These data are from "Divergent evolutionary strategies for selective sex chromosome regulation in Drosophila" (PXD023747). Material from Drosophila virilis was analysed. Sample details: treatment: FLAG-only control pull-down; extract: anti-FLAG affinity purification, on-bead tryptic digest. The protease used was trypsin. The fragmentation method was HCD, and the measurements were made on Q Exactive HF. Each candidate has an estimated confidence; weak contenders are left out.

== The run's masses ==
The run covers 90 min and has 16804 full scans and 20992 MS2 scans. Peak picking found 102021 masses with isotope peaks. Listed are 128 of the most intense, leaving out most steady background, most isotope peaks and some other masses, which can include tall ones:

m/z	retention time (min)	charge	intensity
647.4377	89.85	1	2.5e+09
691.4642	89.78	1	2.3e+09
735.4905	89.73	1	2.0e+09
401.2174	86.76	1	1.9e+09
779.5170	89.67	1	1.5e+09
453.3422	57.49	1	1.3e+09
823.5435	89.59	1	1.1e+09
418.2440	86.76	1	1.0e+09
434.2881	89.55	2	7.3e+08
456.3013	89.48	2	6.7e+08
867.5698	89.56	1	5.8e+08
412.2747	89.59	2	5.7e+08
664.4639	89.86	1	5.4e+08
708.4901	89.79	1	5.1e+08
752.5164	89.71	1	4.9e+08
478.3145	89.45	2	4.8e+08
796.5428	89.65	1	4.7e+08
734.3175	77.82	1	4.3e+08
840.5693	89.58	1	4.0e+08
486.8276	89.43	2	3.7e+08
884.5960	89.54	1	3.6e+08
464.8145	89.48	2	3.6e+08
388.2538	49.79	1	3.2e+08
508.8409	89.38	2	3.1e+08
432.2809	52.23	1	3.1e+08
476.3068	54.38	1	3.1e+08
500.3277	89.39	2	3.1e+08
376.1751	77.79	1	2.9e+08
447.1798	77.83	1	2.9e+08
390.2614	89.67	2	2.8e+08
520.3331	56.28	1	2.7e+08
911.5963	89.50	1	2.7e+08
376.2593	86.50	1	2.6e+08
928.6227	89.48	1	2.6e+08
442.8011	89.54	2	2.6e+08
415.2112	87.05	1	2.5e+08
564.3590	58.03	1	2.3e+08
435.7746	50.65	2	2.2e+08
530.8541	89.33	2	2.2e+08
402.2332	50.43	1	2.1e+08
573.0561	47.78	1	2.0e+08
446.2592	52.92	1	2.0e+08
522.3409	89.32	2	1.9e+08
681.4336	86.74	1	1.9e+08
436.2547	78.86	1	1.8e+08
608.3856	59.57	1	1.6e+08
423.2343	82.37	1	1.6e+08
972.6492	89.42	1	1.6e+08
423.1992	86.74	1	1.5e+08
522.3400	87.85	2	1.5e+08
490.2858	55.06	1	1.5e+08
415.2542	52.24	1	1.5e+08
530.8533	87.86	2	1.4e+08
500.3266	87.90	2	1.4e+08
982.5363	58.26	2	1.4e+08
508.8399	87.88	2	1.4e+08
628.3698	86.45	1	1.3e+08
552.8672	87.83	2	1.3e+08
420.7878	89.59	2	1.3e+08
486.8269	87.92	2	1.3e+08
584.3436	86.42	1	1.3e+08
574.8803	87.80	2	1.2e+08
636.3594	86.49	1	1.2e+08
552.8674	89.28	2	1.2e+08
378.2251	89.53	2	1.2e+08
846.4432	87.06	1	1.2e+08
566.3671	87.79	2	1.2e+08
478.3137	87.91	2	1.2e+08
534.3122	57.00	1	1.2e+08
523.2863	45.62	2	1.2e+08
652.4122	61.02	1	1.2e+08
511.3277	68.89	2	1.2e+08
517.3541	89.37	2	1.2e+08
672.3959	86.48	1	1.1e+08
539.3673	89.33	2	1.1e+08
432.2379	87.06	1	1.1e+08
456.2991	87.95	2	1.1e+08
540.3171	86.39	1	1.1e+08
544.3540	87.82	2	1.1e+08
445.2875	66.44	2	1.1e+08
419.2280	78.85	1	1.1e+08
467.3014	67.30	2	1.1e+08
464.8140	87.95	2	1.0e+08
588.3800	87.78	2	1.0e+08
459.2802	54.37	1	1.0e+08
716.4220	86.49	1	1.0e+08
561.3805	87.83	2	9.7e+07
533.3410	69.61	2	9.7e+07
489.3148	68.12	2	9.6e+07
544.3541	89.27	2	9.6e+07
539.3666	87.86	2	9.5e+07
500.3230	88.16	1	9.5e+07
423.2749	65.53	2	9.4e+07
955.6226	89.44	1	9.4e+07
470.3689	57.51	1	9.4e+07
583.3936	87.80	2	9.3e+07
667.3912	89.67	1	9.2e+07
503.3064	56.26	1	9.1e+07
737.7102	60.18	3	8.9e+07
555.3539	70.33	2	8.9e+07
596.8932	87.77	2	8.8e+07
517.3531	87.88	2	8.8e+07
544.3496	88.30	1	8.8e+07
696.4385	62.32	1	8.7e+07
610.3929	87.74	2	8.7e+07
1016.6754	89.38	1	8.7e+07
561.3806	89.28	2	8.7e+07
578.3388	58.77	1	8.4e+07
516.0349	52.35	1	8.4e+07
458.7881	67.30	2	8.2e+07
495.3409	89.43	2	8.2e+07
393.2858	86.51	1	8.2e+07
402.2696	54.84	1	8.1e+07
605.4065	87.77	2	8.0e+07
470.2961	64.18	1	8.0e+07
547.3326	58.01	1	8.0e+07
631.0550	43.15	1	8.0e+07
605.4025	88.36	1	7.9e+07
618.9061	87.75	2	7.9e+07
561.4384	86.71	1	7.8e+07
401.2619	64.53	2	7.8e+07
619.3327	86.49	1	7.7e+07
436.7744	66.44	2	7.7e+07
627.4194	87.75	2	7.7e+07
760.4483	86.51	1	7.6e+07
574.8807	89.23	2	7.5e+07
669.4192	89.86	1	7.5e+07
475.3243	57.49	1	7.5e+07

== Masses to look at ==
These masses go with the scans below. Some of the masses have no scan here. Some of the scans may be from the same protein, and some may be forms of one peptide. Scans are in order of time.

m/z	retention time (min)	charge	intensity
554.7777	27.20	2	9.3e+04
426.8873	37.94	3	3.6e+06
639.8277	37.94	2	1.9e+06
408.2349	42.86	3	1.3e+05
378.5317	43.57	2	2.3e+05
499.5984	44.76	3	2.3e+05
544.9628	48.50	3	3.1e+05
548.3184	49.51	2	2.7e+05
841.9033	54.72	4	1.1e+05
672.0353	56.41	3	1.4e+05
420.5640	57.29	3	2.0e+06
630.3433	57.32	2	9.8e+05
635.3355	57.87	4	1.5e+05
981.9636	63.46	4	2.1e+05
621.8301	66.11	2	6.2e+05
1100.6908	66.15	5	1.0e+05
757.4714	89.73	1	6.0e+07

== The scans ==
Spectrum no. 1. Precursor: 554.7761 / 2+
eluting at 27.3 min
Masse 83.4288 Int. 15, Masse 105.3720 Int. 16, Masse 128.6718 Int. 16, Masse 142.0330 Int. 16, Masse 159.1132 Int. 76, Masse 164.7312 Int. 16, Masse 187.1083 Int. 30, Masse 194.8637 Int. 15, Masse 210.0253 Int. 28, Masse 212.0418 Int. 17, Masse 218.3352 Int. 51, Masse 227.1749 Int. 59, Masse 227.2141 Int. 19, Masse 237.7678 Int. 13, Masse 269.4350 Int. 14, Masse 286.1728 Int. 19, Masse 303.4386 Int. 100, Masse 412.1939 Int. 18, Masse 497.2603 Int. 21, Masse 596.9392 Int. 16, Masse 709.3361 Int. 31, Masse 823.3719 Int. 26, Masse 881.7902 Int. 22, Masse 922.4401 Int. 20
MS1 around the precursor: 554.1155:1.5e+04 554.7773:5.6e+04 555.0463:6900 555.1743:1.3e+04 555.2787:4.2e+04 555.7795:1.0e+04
Putative IDs:
  SVVNPDQGHR (55%)
  other (45%)
Peak labels: 159.1132 a2, 187.1083 b2, 286.1728 b3, 412.1939 y7++, 497.2603 y4, 709.3361 y6, 823.3719 y7, 922.4401 y8

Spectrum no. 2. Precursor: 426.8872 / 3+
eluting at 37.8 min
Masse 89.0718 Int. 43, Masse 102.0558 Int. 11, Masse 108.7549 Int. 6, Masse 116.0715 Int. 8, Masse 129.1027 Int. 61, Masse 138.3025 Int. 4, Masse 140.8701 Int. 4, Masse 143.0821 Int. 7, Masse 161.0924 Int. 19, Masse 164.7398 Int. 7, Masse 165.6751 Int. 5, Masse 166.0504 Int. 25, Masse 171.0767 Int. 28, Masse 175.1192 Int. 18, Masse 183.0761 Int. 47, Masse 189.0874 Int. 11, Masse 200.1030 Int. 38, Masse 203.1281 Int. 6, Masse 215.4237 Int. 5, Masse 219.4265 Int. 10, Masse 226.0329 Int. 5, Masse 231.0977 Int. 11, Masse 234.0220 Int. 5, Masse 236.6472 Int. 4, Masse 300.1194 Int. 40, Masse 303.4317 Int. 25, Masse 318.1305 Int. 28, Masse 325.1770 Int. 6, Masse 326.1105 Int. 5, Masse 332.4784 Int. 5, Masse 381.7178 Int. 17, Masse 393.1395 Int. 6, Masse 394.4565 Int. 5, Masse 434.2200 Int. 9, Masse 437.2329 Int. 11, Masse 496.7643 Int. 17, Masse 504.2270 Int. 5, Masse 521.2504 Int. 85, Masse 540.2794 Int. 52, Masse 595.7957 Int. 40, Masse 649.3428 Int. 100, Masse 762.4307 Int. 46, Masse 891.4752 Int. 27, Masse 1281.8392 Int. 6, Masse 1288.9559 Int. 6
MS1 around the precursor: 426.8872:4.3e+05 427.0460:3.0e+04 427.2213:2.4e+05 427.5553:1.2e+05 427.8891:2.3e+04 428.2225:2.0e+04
Putative IDs:
  AQSTEIKSQMR (99%)
Peak labels: 102.0558 immonium E, 161.0924 int. ST-CO, 171.0767 int. ST-H2O, 175.1192 y1, 183.0761 b2-NH3, 189.0874 int. ST, 200.1030 b2, 231.0977 int. TE, 300.1194 int. STE-H2O, 318.1305 int. STE, 325.1770 y5++, 381.7178 y6++, 434.2200 y3, 437.2329 y7-H2O++, 496.7643 y8++, 504.2270 y4-NH3, 521.2504 y4, 540.2794 y9++, 595.7957 y10-NH3++, 649.3428 y5, 762.4307 y6, 891.4752 y7

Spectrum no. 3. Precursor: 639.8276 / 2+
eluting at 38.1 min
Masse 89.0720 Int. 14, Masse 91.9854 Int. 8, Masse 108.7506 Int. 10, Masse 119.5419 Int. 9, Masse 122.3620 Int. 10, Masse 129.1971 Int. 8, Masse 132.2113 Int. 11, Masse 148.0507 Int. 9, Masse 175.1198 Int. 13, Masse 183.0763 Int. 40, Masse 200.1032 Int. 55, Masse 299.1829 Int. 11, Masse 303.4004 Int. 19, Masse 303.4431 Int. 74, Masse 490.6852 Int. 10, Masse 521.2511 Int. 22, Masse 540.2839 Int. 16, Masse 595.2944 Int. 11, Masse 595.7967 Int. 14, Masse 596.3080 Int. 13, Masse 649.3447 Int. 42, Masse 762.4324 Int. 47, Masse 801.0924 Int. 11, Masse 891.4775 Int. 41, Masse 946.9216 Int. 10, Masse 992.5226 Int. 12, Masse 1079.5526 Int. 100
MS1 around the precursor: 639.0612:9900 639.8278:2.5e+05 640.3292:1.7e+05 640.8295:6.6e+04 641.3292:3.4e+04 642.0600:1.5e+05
The same neutral mass as scan 2, at another charge and at about the same time. The peaks in common include scan 2's b2, y1, y4, y5, y6, y7 and y9++.
Putative IDs:
  AQSTEIKSQMR (99%)
Peak labels: 175.1198 y1, 183.0763 b2-NH3, 200.1032 b2, 521.2511 y4, 540.2839 y9++, 595.7967 y10-NH3++, 649.3447 y5, 762.4324 y6, 891.4775 y7, 992.5226 y8, 1079.5526 y9

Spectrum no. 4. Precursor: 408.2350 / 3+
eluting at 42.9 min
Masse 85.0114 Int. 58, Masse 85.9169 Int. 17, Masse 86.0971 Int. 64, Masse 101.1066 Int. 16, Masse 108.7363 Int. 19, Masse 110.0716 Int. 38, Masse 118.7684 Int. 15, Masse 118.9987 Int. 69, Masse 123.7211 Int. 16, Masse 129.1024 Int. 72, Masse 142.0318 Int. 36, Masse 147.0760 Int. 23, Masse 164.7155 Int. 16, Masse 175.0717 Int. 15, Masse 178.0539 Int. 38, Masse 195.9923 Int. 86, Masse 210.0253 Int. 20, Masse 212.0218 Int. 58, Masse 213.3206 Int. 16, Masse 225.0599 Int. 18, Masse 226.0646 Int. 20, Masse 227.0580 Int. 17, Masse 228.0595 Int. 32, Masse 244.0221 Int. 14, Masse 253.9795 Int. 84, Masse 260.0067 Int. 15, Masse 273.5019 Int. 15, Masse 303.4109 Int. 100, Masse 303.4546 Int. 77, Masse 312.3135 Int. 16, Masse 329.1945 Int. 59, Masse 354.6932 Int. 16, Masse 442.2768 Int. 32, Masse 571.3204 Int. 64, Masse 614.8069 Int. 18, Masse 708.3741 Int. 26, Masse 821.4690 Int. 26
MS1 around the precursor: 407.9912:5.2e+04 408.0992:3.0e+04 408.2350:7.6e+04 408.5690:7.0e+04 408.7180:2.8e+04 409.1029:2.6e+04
Putative IDs:
  SSVKLHEIGPR (99%)
Peak labels: 86.0971 immonium L/I, 101.1066 immonium K, 110.0716 immonium H, 147.0760 a2, 175.0717 b2, 329.1945 y3, 354.6932 y6++, 442.2768 y4, 571.3204 y5, 708.3741 y6, 821.4690 y7

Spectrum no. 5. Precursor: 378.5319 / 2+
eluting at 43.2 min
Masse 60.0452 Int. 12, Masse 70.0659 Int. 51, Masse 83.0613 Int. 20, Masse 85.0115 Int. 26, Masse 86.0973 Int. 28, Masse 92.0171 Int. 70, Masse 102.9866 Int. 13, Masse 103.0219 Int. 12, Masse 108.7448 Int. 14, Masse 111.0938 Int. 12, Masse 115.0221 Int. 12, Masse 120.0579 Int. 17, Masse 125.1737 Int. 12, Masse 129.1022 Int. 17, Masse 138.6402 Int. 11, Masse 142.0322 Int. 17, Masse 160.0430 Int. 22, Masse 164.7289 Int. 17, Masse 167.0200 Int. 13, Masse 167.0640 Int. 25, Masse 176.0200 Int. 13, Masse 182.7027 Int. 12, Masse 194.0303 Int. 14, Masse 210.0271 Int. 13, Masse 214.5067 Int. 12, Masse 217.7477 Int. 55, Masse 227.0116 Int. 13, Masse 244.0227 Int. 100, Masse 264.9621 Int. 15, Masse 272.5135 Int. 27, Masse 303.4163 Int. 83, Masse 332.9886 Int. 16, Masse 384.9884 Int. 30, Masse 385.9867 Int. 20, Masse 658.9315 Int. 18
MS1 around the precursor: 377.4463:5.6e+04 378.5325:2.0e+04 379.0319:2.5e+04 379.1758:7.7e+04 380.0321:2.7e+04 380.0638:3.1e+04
Putative IDs: not identified

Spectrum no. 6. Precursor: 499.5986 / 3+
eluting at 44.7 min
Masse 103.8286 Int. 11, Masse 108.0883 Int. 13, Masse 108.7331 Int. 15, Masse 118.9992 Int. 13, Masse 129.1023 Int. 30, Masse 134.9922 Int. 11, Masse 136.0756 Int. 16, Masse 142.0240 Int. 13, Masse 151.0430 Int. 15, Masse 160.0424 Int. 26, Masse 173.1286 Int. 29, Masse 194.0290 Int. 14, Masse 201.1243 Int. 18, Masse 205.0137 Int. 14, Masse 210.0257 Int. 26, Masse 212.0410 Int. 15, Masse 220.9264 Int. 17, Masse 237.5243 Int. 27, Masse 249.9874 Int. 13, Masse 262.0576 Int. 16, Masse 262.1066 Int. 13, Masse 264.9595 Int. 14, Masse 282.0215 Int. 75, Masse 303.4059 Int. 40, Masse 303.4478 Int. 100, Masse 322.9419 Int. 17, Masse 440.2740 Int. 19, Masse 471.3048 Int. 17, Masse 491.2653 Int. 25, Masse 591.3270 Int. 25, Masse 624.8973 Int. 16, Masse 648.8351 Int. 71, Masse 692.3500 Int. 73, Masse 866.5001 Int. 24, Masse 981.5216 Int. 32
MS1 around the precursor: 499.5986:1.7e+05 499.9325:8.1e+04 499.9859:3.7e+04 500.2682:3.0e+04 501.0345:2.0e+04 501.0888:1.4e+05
Putative IDs:
  ISDSIDQNALHRK (99%)
Peak labels: 129.1023 y1-H2O, 173.1286 a2, 201.1243 b2, 440.2740 y3, 491.2653 y8++, 591.3270 y10++, 648.8351 y11++, 692.3500 y12++, 866.5001 y7, 981.5216 y8

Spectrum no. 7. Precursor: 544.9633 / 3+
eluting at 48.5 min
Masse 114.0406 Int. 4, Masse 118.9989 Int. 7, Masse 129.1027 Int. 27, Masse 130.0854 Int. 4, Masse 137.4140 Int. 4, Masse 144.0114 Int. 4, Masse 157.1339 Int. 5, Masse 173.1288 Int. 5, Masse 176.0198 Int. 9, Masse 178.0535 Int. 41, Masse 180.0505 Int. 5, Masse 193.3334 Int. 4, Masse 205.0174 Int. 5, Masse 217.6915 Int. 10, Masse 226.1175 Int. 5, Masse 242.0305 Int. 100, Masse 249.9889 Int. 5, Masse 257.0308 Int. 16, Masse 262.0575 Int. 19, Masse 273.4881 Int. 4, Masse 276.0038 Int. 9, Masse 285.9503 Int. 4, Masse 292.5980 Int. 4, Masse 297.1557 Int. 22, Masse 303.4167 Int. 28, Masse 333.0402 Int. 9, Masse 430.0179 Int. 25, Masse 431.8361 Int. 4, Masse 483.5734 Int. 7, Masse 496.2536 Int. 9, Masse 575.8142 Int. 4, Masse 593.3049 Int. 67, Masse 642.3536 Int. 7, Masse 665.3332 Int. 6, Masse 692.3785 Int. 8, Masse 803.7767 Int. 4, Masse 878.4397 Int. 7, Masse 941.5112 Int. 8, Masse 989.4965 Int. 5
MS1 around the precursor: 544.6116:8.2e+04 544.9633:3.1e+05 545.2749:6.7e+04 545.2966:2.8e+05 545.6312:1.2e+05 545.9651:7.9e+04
Putative IDs:
  IKGQSQIGEVPASYR (90%)
Peak labels: 297.1557 y5++, 496.2536 y4, 593.3049 y5, 642.3536 b6, 692.3785 y6, 878.4397 y8, 941.5112 b9

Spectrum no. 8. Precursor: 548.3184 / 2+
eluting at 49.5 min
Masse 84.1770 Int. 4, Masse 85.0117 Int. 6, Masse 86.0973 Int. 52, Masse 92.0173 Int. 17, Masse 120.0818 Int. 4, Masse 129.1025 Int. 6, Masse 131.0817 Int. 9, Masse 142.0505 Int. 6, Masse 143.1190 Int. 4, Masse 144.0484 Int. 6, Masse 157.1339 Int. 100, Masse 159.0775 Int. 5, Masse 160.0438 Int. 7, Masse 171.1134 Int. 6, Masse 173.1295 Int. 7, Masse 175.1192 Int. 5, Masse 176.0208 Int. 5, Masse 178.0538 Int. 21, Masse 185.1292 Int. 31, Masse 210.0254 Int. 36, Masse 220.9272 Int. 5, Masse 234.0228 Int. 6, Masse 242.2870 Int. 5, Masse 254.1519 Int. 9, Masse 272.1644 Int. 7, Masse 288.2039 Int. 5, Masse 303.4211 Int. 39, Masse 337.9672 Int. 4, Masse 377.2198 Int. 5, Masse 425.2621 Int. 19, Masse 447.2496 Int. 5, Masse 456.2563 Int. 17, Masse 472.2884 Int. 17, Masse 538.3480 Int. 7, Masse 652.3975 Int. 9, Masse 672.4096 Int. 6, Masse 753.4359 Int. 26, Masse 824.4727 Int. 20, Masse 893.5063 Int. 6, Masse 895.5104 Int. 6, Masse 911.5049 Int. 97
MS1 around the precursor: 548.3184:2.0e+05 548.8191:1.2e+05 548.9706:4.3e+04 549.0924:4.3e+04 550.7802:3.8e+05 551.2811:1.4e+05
Putative IDs:
  AISATNLHLR (99%)
Peak labels: 86.0973 immonium L/I, 131.0817 int. SA-CO, 157.1339 a2, 159.0775 int. SA, 175.1192 y1, 185.1292 b2, 254.1519 b3-H2O, 272.1644 b3, 288.2039 y2, 377.2198 y6++, 425.2621 y3, 447.2496 y8-H2O++, 456.2563 y8++, 538.3480 y4, 652.3975 y5, 753.4359 y6, 824.4727 y7, 893.5063 y8-H2O, 911.5049 y8

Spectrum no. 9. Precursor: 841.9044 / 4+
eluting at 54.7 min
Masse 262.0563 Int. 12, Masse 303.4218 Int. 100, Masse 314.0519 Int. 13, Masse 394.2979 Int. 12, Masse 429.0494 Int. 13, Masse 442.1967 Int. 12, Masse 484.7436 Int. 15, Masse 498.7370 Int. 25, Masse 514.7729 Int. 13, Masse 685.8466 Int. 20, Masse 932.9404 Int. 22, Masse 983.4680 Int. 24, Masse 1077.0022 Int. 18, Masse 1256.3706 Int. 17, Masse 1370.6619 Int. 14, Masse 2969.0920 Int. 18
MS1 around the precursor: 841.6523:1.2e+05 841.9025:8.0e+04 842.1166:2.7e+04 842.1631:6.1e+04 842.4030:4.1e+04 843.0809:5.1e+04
Putative IDs:
  TTNKHGDEIITSTTSNYETQTFSSKTEWR as its M+2 isotope (60%)
  other (40%)
Peak labels: 442.1967 b8++, 498.7370 b9++, 685.8466 y11++, 1077.0022 y18++, 1370.6619 y11

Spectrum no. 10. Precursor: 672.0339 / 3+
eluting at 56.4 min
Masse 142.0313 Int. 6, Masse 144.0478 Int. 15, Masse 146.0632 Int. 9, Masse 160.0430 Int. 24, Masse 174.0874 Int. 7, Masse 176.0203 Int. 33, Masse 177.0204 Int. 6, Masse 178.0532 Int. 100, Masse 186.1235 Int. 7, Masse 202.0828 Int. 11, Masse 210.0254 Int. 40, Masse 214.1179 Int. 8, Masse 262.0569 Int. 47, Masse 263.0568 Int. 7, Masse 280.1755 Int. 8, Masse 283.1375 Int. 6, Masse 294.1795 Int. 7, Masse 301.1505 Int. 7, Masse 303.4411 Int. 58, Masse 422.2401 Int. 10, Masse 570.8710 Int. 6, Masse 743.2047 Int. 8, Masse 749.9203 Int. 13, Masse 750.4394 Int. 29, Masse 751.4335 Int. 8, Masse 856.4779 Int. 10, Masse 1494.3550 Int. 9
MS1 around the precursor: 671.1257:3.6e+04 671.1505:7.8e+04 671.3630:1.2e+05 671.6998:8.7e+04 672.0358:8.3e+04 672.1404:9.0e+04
Putative IDs:
  NSVNVYKNETLSKLGAFK as its M+2 isotope (90%)
Peak labels: 174.0874 a2, 202.0828 b2, 283.1375 b3-H2O, 294.1795 y2, 301.1505 b3, 422.2401 y4, 749.9203 y13++, 750.4394 y7, 856.4779 y15++

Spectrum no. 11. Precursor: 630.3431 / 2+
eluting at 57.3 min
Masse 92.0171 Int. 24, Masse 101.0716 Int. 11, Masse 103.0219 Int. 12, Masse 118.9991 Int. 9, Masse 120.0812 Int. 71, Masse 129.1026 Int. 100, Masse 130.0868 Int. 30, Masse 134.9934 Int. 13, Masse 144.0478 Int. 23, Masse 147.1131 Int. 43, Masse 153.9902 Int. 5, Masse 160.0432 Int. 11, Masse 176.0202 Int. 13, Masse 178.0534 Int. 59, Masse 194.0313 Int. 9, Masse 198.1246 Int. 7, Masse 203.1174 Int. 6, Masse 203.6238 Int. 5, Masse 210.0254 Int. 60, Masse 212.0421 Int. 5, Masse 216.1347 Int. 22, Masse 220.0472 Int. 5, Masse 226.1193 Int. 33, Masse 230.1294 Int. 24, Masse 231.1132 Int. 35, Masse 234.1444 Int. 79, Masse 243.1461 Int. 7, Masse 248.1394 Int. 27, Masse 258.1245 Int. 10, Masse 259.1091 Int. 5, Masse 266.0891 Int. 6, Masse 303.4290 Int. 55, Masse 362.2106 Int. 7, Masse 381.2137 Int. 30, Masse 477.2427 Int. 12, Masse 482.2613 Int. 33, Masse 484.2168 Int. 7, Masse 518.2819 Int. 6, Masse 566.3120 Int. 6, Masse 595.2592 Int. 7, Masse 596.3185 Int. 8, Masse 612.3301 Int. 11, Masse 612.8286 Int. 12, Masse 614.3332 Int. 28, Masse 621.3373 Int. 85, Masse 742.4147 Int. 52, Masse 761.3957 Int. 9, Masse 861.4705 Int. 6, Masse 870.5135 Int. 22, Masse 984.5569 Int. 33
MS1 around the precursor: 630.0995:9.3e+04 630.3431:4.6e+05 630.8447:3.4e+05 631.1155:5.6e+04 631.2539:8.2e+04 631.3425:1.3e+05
Putative IDs:
  QFNKLFTFSK (99%)
Peak labels: 101.0716 a1, 120.0812 immonium F, 129.1026 y1-H2O, 130.0868 y1-NH3, 147.1131 y1, 216.1347 y2-H2O, 234.1444 y2, 243.1461 int. NK, 248.1394 a2, 258.1245 b2-H2O, 259.1091 b2-NH3, 362.2106 int. LFT, 381.2137 y3, 482.2613 y4, 518.2819 b4, 566.3120 y9++, 614.3332 b5-NH3, 621.3373 precursor-H2O++, 742.4147 y6, 761.3957 b6-NH3, 861.4705 b7-H2O, 870.5135 y7, 984.5569 y8

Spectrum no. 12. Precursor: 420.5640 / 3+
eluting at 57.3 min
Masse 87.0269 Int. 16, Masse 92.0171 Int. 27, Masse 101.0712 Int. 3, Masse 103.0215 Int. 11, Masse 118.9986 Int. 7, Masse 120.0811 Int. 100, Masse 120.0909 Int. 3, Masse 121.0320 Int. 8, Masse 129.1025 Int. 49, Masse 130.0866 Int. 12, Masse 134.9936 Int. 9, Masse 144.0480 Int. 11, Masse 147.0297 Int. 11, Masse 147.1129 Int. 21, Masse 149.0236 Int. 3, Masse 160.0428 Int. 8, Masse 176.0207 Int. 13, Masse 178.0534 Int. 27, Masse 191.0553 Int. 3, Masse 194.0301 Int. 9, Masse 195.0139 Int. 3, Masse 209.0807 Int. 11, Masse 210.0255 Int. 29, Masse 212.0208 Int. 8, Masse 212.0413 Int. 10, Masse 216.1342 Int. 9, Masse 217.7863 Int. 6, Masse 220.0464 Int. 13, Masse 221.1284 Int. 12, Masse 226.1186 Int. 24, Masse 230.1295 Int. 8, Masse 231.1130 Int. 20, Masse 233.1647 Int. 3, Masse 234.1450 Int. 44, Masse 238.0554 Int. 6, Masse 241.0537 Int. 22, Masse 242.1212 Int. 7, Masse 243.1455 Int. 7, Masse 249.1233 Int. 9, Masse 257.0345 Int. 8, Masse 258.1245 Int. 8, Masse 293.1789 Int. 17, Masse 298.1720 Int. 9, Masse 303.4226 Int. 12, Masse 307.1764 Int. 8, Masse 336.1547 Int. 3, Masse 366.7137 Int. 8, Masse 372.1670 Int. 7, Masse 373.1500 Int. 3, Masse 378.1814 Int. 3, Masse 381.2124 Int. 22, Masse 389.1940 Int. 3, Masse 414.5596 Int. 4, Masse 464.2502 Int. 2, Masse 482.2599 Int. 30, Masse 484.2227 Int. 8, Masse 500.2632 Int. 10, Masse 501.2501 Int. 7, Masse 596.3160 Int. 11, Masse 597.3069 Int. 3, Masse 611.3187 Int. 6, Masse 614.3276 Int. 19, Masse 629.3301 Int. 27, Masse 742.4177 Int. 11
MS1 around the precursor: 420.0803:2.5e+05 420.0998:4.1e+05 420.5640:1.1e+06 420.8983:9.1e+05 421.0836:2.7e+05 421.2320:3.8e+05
The same neutral mass as scan 11, at another charge and at about the same time. The peaks in common include that scan's y1, y2, y3, y4 and y6.
Putative IDs:
  QFNKLFTFSK (99%)
Peak labels: 101.0712 a1, 120.0811 immonium F, 129.1025 y1-H2O, 130.0866 y1-NH3, 147.1129 y1, 216.1342 y2-H2O, 221.1284 int. FT-CO, 231.1130 int. FT-H2O, 234.1450 y2, 243.1455 int. NK, 249.1233 int. FT, 258.1245 b2-H2O, 307.1764 b5-H2O++, 336.1547 int. TFS, 372.1670 b3-H2O, 373.1500 b3-NH3, 381.2124 y3, 414.5596 precursor-H2O+++, 464.2502 y4-H2O, 482.2599 y4, 500.2632 b4-H2O, 501.2501 b4-NH3, 611.3187 y5-H2O, 614.3276 b5-NH3, 629.3301 y5, 742.4177 y6

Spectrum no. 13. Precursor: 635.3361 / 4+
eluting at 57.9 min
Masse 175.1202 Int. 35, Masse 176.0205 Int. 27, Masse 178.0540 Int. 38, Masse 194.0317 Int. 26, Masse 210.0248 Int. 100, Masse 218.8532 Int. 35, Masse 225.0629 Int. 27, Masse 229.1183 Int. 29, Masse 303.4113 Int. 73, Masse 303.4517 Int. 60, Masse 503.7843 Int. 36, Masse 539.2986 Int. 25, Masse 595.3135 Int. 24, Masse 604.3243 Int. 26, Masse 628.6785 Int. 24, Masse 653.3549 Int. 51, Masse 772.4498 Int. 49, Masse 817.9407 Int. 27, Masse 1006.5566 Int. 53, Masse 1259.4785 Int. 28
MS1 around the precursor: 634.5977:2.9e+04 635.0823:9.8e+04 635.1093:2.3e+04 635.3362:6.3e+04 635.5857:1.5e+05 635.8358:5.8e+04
Putative IDs:
  TAAFKASEPSEIVEAPHSFIIHR as its M+1 isotope (90%)
Peak labels: 175.1202 y1, 503.7843 y8++, 539.2986 y9++, 595.3135 y10-NH3++, 653.3549 y11++, 772.4498 y6, 817.9407 y14++, 1006.5566 y8

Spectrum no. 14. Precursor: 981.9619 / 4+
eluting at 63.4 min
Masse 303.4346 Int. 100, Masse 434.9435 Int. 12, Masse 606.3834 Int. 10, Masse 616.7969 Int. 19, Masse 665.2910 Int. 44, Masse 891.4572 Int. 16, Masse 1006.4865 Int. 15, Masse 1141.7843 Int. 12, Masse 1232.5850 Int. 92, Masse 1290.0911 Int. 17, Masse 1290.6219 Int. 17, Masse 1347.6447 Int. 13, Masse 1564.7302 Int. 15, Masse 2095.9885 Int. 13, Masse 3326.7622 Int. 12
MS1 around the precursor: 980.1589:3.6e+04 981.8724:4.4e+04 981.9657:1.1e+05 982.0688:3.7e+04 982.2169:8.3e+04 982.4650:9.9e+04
Putative IDs:
  GKPEISTEQETSNYIASNEKDQEIPEDLIC[Carbamidomethyl]GIC[Carbamidomethyl]R as its M+1 isotope (55%)
  other (45%)
Peak labels: 616.7969 y10++, 665.2910 y5, 891.4572 y7, 1006.4865 y8, 1232.5850 y10, 1290.0911 b23++, 1564.7302 b14

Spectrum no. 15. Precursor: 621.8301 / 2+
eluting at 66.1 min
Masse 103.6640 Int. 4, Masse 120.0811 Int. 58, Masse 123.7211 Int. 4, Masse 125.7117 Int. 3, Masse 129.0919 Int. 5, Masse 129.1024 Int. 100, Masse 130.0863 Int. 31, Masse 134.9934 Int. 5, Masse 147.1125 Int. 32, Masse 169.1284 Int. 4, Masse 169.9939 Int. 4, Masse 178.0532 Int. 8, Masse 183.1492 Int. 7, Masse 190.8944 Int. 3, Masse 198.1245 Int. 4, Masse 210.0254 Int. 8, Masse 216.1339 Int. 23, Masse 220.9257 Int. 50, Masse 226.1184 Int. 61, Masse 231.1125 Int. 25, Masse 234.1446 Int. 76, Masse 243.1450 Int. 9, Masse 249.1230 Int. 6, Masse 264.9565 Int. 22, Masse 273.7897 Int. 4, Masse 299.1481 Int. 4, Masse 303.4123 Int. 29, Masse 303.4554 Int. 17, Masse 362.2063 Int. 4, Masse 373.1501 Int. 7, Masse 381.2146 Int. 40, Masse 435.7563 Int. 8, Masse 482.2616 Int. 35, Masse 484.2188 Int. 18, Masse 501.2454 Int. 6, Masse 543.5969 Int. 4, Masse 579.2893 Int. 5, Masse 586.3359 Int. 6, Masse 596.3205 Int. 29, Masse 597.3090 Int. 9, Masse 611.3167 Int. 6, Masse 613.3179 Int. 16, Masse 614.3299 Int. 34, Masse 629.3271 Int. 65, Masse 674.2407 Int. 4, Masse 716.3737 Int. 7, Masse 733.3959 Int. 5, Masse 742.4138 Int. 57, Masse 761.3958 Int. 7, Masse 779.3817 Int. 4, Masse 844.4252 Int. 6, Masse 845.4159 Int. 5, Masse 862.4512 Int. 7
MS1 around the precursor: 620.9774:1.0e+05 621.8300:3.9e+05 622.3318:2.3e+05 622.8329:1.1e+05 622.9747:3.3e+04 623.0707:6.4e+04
Against scan 12, this peptide measures about 17.02 Da lighter. Recurring here: that scan's y1, y2, y3, y4, y5 and y6.
Putative IDs:
  [Gln->pyro-Glu]-QFNKLFTFSK (99%)
Peak labels: 120.0811 immonium F, 129.1024 y1-H2O, 130.0863 y1-NH3, 147.1125 y1, 216.1339 y2-H2O, 231.1125 a2, 234.1446 y2, 243.1450 int. NK, 249.1230 int. FT, 362.2063 int. LFT, 373.1501 b3, 381.2146 y3, 435.7563 y7++, 482.2616 y4, 484.2188 b4-NH3, 501.2454 b4, 586.3359 a5, 596.3205 b5-H2O, 597.3090 b5-NH3, 611.3167 y5-H2O, 613.3179 precursor-NH3++, 614.3299 b5, 629.3271 y5, 742.4138 y6, 761.3958 b6, 844.4252 b7-H2O, 845.4159 b7-NH3, 862.4512 b7

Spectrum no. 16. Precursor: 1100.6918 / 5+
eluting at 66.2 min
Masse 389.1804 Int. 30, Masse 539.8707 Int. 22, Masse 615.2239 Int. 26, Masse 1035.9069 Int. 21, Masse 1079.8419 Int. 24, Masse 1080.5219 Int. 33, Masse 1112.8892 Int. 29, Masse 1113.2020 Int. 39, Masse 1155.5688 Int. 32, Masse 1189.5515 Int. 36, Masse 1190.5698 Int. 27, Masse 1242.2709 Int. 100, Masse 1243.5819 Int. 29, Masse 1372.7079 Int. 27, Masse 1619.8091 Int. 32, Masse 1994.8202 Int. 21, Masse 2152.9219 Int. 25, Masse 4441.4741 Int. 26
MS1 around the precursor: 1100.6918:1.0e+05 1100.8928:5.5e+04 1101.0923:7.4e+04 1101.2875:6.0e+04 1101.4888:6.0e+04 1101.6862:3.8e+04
Putative IDs: no confident match

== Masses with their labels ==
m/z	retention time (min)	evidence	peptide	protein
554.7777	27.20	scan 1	SVVNPDQGHR (uncertain)	E3 ubiquitin-protein ligase RBBP6 (B4LPE7), if the peptide is right
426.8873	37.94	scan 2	AQSTEIKSQMR	Exosome complex component 10 homolog (B4M173)
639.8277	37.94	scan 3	AQSTEIKSQMR	Exosome complex component 10 homolog (B4M173)
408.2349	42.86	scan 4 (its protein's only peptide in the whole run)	SSVKLHEIGPR	Brix domain-containing protein (B4LWU8) (rests on one peptide)
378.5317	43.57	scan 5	not assigned	-
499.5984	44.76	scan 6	ISDSIDQNALHRK	E3 ubiquitin-protein ligase RBBP6 (B4LPE7)
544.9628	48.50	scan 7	IKGQSQIGEVPASYR	E3 ubiquitin-protein ligase RBBP6 (B4LPE7)
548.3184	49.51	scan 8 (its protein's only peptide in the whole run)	AISATNLHLR	Pre-mRNA-processing-splicing factor 8 (B4LNI2) (rests on one peptide)
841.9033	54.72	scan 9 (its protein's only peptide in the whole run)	TTNKHGDEIITSTTSNYETQTFSSKTEWR as its M+2 isotope (uncertain)	Pre-mRNA-processing-splicing factor 8 (B4LNI2), if the peptide is right (rests on one peptide)
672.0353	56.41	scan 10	NSVNVYKNETLSKLGAFK as its M+2 isotope	E3 ubiquitin-protein ligase RBBP6 (B4LPE7)
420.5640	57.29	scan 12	QFNKLFTFSK	Exosome complex component 10 homolog (B4M173)
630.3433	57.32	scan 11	QFNKLFTFSK	Exosome complex component 10 homolog (B4M173)
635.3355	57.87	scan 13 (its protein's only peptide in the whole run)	TAAFKASEPSEIVEAPHSFIIHR as its M+1 isotope	Brix domain-containing protein (B4LWU8) (rests on one peptide)
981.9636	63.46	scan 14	GKPEISTEQETSNYIASNEKDQEIPEDLIC[Carbamidomethyl]GIC[Carbamidomethyl]R as its M+1 isotope (uncertain)	E3 ubiquitin-protein ligase RBBP6 (B4LPE7), if the peptide is right
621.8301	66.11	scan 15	[Gln->pyro-Glu]-QFNKLFTFSK	Exosome complex component 10 homolog (B4M173)
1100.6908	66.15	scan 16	not assigned	-
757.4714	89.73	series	probably an ethoxylated polymer, one of a series 44.026 Da apart in neutral mass	-

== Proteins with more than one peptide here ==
- Scans 2, 3, 11, 12 and 15: 2 peptides of Exosome complex component 10 homolog (Dvir\GJ23053, B4M173). These scans cover residues 866-876 and 888-897 of its 904 residues.
- Scans 4 and 13: 2 peptides of Brix domain-containing protein (Dvir\GJ23500, B4LWU8). These scans cover residues 14-36 and 267-277 of its 415 residues.
- Scans 6, 7 and 10: 3 peptides of E3 ubiquitin-protein ligase RBBP6 (Dvir\GJ20426, B4LPE7). These scans cover residues 138-152, 276-293 and 890-902 of its 1248 residues. Scans 1 and 14 may belong here too.